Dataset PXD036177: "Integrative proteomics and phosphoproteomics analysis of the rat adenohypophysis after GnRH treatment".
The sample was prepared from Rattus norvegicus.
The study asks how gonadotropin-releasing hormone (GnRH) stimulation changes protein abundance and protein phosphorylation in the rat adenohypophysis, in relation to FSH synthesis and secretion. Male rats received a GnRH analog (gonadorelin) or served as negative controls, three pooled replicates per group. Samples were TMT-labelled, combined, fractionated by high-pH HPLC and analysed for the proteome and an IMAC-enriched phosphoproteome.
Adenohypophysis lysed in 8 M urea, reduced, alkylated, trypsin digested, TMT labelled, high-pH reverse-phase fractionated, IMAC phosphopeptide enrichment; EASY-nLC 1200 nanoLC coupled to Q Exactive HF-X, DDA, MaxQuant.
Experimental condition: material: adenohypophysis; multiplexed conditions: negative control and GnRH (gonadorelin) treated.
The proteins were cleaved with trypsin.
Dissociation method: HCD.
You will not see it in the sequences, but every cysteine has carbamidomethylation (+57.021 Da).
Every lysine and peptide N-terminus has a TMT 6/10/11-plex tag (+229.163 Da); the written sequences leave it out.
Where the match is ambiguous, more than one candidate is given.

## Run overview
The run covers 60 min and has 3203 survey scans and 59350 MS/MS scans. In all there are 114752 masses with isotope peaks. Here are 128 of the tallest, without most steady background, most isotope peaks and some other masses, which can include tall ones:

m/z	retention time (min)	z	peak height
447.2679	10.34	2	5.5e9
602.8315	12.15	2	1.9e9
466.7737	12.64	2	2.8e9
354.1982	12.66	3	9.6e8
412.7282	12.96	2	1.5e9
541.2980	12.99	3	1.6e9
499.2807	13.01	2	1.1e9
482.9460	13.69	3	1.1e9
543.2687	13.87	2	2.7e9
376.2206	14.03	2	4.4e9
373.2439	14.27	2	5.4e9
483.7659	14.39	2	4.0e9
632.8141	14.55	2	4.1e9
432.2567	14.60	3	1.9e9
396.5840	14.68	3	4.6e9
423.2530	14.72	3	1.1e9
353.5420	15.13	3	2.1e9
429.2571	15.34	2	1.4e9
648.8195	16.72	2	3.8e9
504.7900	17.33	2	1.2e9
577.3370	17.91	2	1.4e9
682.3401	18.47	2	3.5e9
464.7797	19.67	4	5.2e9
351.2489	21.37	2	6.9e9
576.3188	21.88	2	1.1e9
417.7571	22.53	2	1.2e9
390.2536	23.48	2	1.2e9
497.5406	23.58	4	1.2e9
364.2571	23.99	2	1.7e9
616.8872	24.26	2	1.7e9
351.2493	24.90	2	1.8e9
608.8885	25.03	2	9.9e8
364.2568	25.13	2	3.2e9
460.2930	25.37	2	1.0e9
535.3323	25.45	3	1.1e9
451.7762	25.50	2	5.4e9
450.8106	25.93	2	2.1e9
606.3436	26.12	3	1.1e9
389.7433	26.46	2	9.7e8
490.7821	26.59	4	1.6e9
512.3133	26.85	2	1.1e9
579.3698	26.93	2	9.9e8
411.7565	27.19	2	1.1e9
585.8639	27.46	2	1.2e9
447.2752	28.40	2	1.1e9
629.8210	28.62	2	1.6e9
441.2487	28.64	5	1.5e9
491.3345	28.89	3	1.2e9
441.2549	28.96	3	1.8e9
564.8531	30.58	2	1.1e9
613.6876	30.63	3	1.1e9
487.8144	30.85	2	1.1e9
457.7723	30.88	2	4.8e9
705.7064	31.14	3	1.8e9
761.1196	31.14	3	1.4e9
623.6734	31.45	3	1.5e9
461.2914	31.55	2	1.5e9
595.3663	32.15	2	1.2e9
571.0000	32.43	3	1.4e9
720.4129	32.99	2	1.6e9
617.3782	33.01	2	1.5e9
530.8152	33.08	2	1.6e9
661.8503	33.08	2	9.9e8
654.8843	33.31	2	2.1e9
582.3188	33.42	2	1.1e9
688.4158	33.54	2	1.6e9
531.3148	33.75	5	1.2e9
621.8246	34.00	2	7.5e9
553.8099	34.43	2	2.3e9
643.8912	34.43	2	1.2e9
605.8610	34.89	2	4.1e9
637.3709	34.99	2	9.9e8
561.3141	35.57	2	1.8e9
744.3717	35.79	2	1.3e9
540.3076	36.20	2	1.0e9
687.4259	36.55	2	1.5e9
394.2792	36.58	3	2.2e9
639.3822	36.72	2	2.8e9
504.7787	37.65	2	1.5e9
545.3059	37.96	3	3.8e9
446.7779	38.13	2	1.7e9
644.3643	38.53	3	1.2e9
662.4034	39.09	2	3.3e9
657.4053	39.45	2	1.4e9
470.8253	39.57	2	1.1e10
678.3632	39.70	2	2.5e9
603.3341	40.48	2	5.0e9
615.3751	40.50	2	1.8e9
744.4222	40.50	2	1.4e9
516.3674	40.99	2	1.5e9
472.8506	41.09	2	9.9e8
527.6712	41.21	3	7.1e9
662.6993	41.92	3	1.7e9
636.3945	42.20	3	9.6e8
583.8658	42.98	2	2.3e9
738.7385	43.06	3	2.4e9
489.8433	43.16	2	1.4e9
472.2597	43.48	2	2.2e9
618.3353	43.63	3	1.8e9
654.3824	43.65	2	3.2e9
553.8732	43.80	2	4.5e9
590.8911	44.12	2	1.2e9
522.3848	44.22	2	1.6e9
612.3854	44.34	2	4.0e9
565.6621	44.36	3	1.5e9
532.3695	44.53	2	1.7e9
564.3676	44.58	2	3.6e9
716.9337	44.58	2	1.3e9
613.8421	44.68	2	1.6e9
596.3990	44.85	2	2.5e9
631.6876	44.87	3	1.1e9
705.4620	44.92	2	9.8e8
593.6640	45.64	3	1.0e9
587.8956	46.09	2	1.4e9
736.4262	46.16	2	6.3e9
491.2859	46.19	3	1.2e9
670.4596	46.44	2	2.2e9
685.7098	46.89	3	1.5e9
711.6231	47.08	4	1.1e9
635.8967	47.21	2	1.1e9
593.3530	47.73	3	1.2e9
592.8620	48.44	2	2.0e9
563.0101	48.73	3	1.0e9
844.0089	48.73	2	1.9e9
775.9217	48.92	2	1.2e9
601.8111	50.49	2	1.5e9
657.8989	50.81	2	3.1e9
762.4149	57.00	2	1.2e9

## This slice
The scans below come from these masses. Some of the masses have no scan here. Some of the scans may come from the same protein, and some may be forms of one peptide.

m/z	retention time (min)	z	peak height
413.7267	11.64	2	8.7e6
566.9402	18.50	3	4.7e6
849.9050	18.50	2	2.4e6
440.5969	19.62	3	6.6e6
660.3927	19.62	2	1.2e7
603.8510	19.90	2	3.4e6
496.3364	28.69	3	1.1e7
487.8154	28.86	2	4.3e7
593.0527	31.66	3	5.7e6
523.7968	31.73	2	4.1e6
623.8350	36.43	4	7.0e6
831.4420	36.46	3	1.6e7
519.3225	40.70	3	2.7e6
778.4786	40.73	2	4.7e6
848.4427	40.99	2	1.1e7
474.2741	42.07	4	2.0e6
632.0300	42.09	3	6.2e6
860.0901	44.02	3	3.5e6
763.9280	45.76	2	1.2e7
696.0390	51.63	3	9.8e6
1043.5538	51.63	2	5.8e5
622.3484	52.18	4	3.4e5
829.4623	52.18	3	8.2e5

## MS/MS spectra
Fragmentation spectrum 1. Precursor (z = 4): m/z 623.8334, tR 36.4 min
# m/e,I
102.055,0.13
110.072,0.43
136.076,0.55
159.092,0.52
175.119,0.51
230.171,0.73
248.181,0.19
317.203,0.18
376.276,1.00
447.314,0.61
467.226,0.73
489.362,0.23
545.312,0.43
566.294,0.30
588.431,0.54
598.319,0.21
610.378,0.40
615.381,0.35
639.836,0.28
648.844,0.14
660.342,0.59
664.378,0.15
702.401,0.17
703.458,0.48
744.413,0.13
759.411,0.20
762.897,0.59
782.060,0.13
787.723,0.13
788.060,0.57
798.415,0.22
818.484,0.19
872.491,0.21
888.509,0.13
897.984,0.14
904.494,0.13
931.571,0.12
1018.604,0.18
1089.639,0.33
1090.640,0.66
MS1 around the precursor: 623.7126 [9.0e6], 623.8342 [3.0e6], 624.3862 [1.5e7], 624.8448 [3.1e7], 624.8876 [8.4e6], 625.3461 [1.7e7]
Annotation: [(376.276, "y1"), (230.171, "whole tag"), (447.314, "y2"), (762.897, "b12^2"), (136.076, "imm(Y)"), (110.072, "imm(H)"), (610.378, "y3"), (639.836, "b10-H2O^2"), (798.415, "b13^2"), (598.319, "b9^2"), (648.844, "b10^2"), (102.055, "imm(E)")]
Best hit: VDQSLHTNATLDAASEYAK
Confidence: high, 90%
From: Neurolysin, mitochondrial (Nln, P42676)
Probable co-eluting peptide: SIDDVIK, 2+, precursor 624.39. Ions: y2 489.362, b3 545.312, y3 588.431, b4 660.342, y4 703.458, b5 759.411, y5 818.484, b6 872.491, y6 931.571

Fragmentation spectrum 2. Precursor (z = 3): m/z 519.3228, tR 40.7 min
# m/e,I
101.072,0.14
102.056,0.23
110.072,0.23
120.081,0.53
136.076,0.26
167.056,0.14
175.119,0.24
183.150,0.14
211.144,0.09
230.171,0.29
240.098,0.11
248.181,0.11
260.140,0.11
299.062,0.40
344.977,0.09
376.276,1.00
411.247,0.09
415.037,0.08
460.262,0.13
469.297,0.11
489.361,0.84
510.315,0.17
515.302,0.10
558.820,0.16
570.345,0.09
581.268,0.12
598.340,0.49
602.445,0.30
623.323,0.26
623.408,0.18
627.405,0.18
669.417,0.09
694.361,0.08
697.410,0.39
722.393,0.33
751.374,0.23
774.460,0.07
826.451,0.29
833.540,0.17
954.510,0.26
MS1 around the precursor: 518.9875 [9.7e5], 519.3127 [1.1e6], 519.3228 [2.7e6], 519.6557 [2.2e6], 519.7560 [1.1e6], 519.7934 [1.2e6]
Annotation: [(376.276, "y1"), (489.361, "y2"), (697.410, "b5"), (602.445, "y3"), (826.451, "b6"), (230.171, "whole tag"), (954.510, "b7"), (102.056, "imm(E)"), (101.072, "imm(Q)"), (669.417, "a5")]
Best hit: EPAGLEQILK
Confidence: very high, 98%
From: Importin 4 (Predicted), isoform CRA_b (Ipo4, A6KH24)

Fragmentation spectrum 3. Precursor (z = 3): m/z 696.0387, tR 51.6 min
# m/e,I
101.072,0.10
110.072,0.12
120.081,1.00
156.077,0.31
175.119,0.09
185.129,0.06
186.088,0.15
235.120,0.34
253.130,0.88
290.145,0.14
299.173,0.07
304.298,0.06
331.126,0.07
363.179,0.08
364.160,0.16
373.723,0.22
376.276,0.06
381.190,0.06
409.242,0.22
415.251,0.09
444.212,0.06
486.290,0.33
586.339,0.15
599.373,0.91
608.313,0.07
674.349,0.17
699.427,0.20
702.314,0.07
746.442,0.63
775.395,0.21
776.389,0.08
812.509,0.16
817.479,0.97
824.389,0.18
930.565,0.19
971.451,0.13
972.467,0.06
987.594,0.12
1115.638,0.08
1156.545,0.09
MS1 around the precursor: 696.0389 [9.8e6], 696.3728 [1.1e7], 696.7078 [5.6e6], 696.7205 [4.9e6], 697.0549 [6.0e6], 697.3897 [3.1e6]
Annotation: [(120.081, "imm(F)"), (817.479, "b6"), (599.373, "b4"), (253.130, "y2"), (746.442, "b5"), (235.120, "y2-H2O"), (486.290, "b3"), (156.077, "y1"), (930.565, "b7"), (824.389, "y7"), (364.160, "y3-NH3"), (186.088, "int. GQ"), (971.451, "y8"), (987.594, "b8"), (110.072, "imm(H)"), (101.072, "imm(Q)"), (1156.545, "y10"), (415.251, "b2"), (1115.638, "b9"), (363.179, "y3-H2O"), (608.313, "y5"), (299.173, "int. LGQ"), (331.126, "int. SEN"), (444.212, "int. SENL"), (381.190, "y3"), (185.129, "int. AL")]
Best hit: NAALFALGQFSENLQPH
Confidence: very high, 99%
From: Importin 4 (Predicted), isoform CRA_b (Ipo4, A6KH24)

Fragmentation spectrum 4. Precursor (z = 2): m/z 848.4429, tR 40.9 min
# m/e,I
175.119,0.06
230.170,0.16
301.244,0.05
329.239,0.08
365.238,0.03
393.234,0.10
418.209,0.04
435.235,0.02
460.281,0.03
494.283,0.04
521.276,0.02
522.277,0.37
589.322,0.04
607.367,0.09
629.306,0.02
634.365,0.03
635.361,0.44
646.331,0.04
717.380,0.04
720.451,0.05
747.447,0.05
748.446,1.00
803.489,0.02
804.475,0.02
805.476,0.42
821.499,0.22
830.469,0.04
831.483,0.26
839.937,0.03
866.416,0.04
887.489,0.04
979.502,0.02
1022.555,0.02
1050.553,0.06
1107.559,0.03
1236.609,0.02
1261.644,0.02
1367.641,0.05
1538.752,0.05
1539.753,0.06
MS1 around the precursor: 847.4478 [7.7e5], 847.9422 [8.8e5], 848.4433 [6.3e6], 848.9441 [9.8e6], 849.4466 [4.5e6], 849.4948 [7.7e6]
Annotation: [(230.170, "whole tag"), (329.239, "b1"), (1050.553, "b7"), (175.119, "y1"), (1367.641, "y11"), (301.244, "a1"), (418.209, "y3-NH3"), (887.489, "b6"), (866.416, "y7"), (589.322, "b3"), (830.469, "b5"), (717.380, "b4"), (646.331, "y5"), (460.281, "b2"), (1107.559, "y9"), (1261.644, "b9"), (1236.609, "y10"), (979.502, "y8"), (629.306, "y5-NH3"), (435.235, "y3"), (1022.555, "a7")]
Best hit: VMEQLGYPNPYR
Confidence: very high, 99%
From: Ferrochelatase (Fech, A0A8I6GEM4)

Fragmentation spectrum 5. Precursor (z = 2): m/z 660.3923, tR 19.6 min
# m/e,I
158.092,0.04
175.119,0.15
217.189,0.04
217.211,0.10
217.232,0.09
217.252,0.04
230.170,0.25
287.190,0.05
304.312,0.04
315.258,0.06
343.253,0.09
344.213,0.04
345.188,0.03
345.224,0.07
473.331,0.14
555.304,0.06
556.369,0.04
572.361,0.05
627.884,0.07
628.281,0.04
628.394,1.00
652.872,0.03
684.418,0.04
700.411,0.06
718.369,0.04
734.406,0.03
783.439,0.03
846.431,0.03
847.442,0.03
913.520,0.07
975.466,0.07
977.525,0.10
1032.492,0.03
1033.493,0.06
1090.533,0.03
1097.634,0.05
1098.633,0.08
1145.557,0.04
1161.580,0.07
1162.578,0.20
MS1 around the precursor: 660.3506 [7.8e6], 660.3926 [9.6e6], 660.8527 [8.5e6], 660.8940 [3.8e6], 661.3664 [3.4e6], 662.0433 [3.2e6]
Annotation: [(628.394, "precursor-CH4SO^2"), (230.170, "whole tag"), (473.331, "y2"), (977.525, "y6"), (343.253, "b1"), (700.411, "b4"), (315.258, "a1"), (572.361, "b3"), (684.418, "y4-CH4SO"), (847.442, "b5")]
Best hit: ITQQM[Oxidation]PK
Confidence: high, 90%
From: a variant or close relative of Vigilin (Hdlbp, Q9Z1A6)

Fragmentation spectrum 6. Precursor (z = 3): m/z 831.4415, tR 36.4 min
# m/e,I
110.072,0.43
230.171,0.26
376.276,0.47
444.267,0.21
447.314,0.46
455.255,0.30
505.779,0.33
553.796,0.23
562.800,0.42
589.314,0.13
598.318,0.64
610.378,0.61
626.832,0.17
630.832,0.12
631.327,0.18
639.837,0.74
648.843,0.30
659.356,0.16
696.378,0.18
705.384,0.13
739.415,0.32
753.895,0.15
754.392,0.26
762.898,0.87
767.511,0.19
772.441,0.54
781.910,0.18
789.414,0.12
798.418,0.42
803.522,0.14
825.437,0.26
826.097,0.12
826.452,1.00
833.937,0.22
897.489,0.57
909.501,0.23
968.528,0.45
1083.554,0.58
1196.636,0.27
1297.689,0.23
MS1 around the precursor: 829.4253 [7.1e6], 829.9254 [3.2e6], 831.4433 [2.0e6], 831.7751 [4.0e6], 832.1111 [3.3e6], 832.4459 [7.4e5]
The same neutral mass as scan 1, in a different charge state and at about the same time. The peaks in common include that scan's b9^2, b10^2, b12^2, b13^2, y1, y2 and y3.
Annotation: [(826.452, "y5"), (762.898, "b12^2"), (639.837, "b10-H2O^2"), (598.318, "b9^2"), (610.378, "y3"), (1083.554, "y8"), (897.489, "y6"), (772.441, "b5"), (376.276, "y1"), (447.314, "y2"), (968.528, "y7"), (110.072, "imm(H)"), (798.418, "b13^2"), (562.800, "b8^2"), (505.779, "b7^2"), (739.415, "y4"), (648.843, "b10^2"), (455.255, "b6^2"), (1196.636, "y9"), (825.437, "precursor-H2O^3"), (754.392, "b12-H2O^2 isotope"), (230.171, "whole tag"), (1297.689, "y10"), (909.501, "b6"), (553.796, "b8-H2O^2"), (833.937, "b14^2"), (444.267, "b2"), (696.378, "b11-H2O^2"), (659.356, "b4"), (753.895, "b12-H2O^2"), (705.384, "b11^2"), (589.314, "b9-H2O^2"), (789.414, "b13-H2O^2")]
Best hit: VDQSLHTNATLDAASEYAK
Confidence: very high, 99%
From: Neurolysin, mitochondrial (Nln, P42676)

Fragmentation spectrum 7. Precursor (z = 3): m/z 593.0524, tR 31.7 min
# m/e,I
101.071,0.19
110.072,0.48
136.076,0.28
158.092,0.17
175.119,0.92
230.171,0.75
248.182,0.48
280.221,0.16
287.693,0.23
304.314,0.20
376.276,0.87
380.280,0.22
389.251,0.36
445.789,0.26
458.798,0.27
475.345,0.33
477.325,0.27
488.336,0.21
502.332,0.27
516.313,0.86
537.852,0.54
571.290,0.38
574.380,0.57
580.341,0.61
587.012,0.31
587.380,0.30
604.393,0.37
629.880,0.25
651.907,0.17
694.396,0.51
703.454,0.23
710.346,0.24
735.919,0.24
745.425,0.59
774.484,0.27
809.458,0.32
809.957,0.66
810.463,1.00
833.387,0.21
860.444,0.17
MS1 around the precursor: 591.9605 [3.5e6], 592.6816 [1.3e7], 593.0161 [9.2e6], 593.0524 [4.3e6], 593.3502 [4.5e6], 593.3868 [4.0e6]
Annotation: [(376.276, "y1"), (230.171, "whole tag"), (537.852, "b6^2"), (604.393, "y3"), (475.345, "y2"), (587.380, "b7^2"), (774.484, "y5"), (502.332, "b5^2"), (445.789, "b4^2"), (703.454, "y4"), (651.907, "b8^2")]
Best hit: KTTTIAVEVK
Confidence: very high, 99%
From: Vigilin (Hdlbp, Q9Z1A6)

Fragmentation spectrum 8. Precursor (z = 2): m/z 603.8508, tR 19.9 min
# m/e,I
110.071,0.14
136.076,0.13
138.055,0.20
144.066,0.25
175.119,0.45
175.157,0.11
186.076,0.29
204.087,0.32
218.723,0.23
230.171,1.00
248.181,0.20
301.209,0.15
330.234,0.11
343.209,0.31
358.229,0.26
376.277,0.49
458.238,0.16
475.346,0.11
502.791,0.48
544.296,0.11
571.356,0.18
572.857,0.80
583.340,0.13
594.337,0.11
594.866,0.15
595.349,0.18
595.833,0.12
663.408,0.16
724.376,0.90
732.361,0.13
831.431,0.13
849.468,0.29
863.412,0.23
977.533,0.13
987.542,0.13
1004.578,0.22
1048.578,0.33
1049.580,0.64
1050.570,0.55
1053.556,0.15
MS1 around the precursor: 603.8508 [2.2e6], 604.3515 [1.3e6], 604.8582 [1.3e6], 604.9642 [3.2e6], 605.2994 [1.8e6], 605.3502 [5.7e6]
Annotation: [(230.171, "whole tag"), (376.277, "y1"), (849.468, "y6"), (358.229, "b1"), (663.408, "y4"), (732.361, "b5"), (831.431, "b6"), (330.234, "a1"), (544.296, "b3"), (475.346, "y2")]
Best hit: QGEGMVK
Confidence: high, 95%
From: Ferrochelatase (Fech, A0A8I6GEM4)

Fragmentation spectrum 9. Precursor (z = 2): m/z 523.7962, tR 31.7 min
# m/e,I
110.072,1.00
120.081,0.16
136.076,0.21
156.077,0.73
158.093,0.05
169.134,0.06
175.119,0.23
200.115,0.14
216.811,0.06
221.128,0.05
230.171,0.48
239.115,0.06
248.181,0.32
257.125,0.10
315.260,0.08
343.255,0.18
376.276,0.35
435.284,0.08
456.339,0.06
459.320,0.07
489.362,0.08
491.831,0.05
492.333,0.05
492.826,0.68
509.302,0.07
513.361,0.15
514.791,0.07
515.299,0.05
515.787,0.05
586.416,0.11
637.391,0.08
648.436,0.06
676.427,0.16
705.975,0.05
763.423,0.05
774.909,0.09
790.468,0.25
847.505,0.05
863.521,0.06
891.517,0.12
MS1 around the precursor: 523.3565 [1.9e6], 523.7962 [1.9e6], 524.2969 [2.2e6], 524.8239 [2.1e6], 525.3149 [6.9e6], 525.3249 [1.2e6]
Annotation: [(110.072, "imm(H)"), (156.077, "y1"), (230.171, "whole tag"), (790.468, "b5"), (136.076, "imm(Y)"), (343.255, "b1"), (676.427, "b4"), (513.361, "b3"), (891.517, "b6"), (257.125, "y2"), (315.260, "a1"), (514.791, "precursor-H2O^2"), (863.521, "a6"), (456.339, "b2"), (239.115, "y2-H2O")]
Best hit: LLGYNTH
Confidence: very high, 99%
From: Neurolysin, mitochondrial (Nln, P42676)

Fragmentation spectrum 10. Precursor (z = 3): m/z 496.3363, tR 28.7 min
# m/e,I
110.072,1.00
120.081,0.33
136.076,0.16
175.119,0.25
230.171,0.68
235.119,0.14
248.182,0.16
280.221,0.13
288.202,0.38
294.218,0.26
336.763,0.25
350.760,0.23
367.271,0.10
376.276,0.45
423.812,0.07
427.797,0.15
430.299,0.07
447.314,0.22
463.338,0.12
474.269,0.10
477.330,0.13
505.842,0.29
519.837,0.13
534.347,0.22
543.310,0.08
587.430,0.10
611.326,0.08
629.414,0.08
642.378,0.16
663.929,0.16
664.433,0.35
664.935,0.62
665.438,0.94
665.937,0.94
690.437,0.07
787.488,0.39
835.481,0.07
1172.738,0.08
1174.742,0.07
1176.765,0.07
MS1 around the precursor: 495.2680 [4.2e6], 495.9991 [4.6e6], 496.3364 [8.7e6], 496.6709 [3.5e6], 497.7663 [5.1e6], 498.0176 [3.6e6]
Annotation: [(230.171, "whole tag"), (376.276, "y1"), (787.488, "y6"), (505.842, "b6^2"), (294.218, "b1^2"), (350.760, "b2^2"), (534.347, "y3"), (427.797, "b4^2"), (587.430, "b1"), (690.437, "y5")]
Best hit: KLPGVGTK
Confidence: very high, 99%
From: DNA polymerase beta (Polb, P06766)

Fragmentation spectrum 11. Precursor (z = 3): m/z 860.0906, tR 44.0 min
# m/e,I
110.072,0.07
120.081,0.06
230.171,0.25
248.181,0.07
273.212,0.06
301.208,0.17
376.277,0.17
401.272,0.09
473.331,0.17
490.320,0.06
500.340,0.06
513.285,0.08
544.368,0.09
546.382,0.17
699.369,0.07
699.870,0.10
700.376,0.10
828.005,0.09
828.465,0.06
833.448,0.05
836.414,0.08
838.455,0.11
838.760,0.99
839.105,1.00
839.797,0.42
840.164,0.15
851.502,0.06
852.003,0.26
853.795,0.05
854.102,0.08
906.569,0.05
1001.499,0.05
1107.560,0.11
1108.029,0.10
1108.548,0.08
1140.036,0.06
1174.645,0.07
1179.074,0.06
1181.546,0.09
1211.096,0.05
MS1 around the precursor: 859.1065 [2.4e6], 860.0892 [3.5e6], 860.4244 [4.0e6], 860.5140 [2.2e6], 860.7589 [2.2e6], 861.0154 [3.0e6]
Annotation: [(838.760, "precursor-CH4SO^3"), (230.171, "whole tag"), (301.208, "b1"), (376.277, "y1"), (473.331, "y2"), (544.368, "y3"), (513.285, "b3"), (120.081, "imm(F)"), (273.212, "a1")]
Best hit: APDM[Oxidation]SSSEEFPSFGAQVAPK with a sodium ion in place of a proton (+21.982 Da) (unlocalised)
Confidence: very low, 35%
From: a variant or close relative of Vigilin (Hdlbp, Q9Z1A6), if the peptide is right

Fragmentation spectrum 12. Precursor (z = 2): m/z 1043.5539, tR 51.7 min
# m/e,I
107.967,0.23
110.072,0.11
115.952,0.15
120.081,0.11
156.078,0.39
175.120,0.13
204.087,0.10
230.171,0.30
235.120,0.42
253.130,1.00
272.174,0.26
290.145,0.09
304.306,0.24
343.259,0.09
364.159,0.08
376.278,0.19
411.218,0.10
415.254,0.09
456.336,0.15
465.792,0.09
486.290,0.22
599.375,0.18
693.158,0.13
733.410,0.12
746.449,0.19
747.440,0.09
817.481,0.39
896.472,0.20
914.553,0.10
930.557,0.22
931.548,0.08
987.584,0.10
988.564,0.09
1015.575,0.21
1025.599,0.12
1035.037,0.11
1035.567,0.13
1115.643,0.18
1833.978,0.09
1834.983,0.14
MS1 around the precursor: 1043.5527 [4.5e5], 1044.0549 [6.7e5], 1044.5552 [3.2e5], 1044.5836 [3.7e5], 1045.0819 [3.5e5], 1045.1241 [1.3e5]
Same neutral mass as scan 3, in a different charge state and at about the same time. The peaks in common include that scan's b4, b5, b6, b7, b8, b9, y1 and y2.
Annotation: [(253.130, "y2"), (235.120, "y2-H2O"), (156.078, "y1"), (817.481, "b6"), (230.171, "whole tag"), (486.290, "b3"), (930.557, "b7"), (746.449, "b5"), (599.375, "b4"), (1115.643, "b9"), (1834.983, "b15 isotope"), (120.081, "imm(F)"), (1035.037, "precursor-NH3^2"), (110.072, "imm(H)"), (987.584, "b8"), (1833.978, "b15"), (415.254, "b2"), (364.159, "y3-NH3")]
Best hit: NAALFALGQFSENLQPH
Confidence: very high, 99%
From: Importin 4 (Predicted), isoform CRA_b (Ipo4, A6KH24)

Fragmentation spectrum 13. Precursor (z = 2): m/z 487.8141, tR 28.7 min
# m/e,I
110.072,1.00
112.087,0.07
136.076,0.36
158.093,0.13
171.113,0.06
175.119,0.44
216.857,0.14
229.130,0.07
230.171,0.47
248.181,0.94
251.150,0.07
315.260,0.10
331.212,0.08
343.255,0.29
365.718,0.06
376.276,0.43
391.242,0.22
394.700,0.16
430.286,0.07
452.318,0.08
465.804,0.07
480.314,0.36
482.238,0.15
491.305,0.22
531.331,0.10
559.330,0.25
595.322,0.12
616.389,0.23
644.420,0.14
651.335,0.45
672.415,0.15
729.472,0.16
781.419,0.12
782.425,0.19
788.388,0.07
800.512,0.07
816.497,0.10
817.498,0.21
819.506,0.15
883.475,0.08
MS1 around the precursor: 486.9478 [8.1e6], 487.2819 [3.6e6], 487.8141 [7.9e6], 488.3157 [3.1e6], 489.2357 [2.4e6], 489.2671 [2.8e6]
Annotation: [(230.171, "whole tag"), (175.119, "y1"), (616.389, "b4"), (729.472, "b5"), (644.420, "y6"), (158.093, "y1-NH3"), (531.331, "y5"), (331.212, "b1"), (229.130, "y2-NH3"), (430.286, "y4"), (800.512, "b6"), (112.087, "imm(R-NH3)")]
Best hit: TLTALAR
Confidence: very high, 99%
From: Importin 4 (Predicted), isoform CRA_b (Ipo4, A6KH24)

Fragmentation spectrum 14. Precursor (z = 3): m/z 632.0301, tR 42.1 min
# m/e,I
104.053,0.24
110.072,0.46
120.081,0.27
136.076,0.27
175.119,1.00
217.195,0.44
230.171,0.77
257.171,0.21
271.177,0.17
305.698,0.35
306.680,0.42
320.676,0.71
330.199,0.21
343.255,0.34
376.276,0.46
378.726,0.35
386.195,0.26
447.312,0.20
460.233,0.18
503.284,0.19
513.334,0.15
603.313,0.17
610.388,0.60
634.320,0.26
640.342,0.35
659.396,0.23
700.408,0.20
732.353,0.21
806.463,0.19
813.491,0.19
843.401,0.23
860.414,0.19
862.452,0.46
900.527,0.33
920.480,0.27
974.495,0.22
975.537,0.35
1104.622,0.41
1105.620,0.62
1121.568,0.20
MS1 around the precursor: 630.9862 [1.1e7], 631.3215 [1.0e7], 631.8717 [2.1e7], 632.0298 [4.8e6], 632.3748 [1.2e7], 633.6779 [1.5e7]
Annotation: [(230.171, "whole tag"), (610.388, "y3"), (376.276, "y1"), (110.072, "imm(H)"), (305.698, "y3^2"), (343.255, "b1"), (900.527, "b6"), (257.171, "y2^2"), (700.408, "b4"), (813.491, "b5"), (513.334, "y2")]
Best hit: LLDELSPDTAPHK
Confidence: very high, 99%
From: Ferrochelatase (Fech, A0A8I6GEM4)
Probable co-eluting peptide: CLHMFLQEEAIDR, 3+, precursor 630.99. Ions: y1 175.119, b2 503.284, y5 603.313, b3 640.342, y6 732.353, y7 860.414

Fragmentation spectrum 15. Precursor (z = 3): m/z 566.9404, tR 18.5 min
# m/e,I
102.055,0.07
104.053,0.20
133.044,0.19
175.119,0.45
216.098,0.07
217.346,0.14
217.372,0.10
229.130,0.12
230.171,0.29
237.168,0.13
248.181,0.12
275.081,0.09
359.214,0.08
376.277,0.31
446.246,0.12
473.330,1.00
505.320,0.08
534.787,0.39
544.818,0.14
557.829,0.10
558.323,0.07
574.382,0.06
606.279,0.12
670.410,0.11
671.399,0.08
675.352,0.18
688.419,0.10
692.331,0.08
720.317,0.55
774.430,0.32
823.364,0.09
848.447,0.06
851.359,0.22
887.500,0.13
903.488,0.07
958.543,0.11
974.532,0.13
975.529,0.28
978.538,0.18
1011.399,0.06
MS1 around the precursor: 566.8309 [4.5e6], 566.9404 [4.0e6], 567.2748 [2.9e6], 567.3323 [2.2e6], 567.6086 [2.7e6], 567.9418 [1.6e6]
Annotation: [(473.330, "y2"), (720.317, "b4"), (376.277, "y1"), (230.171, "whole tag"), (851.359, "b5"), (104.053, "imm(M)"), (133.044, "imm(C(cam))"), (237.168, "y2^2"), (606.279, "b3"), (446.246, "b2"), (670.410, "y4-H2O"), (688.419, "y4"), (823.364, "a5"), (275.081, "int. CN"), (671.399, "y4-NH3"), (102.055, "imm(E)"), (216.098, "int. NT"), (1011.399, "b6"), (574.382, "y3"), (848.447, "y5")]
Best hit: SECNMCNTPK
Confidence: very high, 99%
From: Zinc finger Ran-binding domain-containing protein 2 (Zranb2, O35986)

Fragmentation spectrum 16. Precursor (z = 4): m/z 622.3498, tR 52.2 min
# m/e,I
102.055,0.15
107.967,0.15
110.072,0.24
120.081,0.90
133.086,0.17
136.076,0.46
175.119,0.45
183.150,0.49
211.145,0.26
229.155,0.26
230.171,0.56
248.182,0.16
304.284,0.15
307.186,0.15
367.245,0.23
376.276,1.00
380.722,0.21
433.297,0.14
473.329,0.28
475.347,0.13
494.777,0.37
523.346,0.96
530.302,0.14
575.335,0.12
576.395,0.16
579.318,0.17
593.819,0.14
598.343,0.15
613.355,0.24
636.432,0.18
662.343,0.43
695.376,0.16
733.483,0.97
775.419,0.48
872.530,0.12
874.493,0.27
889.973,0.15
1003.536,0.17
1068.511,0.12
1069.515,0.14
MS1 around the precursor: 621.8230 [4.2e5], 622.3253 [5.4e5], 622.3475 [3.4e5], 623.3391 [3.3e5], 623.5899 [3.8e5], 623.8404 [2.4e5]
Annotation: [(376.276, "y1"), (733.483, "y4"), (523.346, "y2"), (120.081, "imm(F)"), (230.171, "whole tag"), (183.150, "int. PI-CO"), (775.419, "b5"), (136.076, "imm(Y)"), (662.343, "b4"), (874.493, "b6"), (211.145, "int. PI"), (367.245, "y4^2"), (636.432, "y3"), (1003.536, "b7"), (598.343, "b4-CH4SO"), (102.055, "imm(E)")]
Best hit: M[Oxidation]VADLVENSYSISVPIFK
Confidence: high, 90%
From: Vigilin (Hdlbp, Q9Z1A6)

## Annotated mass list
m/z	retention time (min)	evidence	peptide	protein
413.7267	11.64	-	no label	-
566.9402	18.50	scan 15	SECNMCNTPK	Zranb2
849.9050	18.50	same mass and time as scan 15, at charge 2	SECNMCNTPK	Zranb2
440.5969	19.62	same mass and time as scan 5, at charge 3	ITQQM[Oxidation]PK	a variant or close relative of Hdlbp
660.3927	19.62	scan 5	ITQQM[Oxidation]PK	a variant or close relative of Hdlbp
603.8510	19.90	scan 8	QGEGMVK	Fech
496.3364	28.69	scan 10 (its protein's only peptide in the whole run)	KLPGVGTK	Polb (rests on one peptide)
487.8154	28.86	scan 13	TLTALAR	Ipo4
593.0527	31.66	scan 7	KTTTIAVEVK	Hdlbp
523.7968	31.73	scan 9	LLGYNTH	Nln
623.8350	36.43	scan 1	VDQSLHTNATLDAASEYAK	Nln
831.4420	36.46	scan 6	VDQSLHTNATLDAASEYAK	Nln
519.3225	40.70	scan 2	EPAGLEQILK	Ipo4
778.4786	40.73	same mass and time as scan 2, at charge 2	EPAGLEQILK	Ipo4
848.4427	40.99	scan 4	VMEQLGYPNPYR	Fech
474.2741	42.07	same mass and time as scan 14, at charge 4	LLDELSPDTAPHK	Fech
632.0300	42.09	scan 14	LLDELSPDTAPHK	Fech
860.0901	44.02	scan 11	APDM[Oxidation]SSSEEFPSFGAQVAPK + a sodium ion in place of a proton (+21.982 Da) (site open) (only a guess)	a variant or close relative of Hdlbp, if the peptide is right
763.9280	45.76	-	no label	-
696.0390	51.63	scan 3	NAALFALGQFSENLQPH	Ipo4
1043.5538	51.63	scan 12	NAALFALGQFSENLQPH	Ipo4
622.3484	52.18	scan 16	M[Oxidation]VADLVENSYSISVPIFK	Hdlbp
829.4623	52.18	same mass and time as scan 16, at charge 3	M[Oxidation]VADLVENSYSISVPIFK	Hdlbp

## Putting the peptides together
- Scans 1, 6 and 9: 2 peptides of Neurolysin, mitochondrial (Nln, P42676). These scans cover residues 293-299 and 584-602 of its 704 residues.
- Scans 2, 3, 12 and 13: 3 peptides of Importin 4 (Predicted), isoform CRA_b (Ipo4, A6KH24). These scans cover residues 2-11, 183-189 and 412-428 of its 1081 residues.
- Scans 4, 8 and 14: 3 peptides of Ferrochelatase (Fech, A0A8I6GEM4). These scans cover residues 169-188 and 317-328 of its 453 residues.
- Scans 5, 7 and 16: 3 peptides of Vigilin (Hdlbp, Q9Z1A6) or of its close relatives. Scan 11 may belong here too.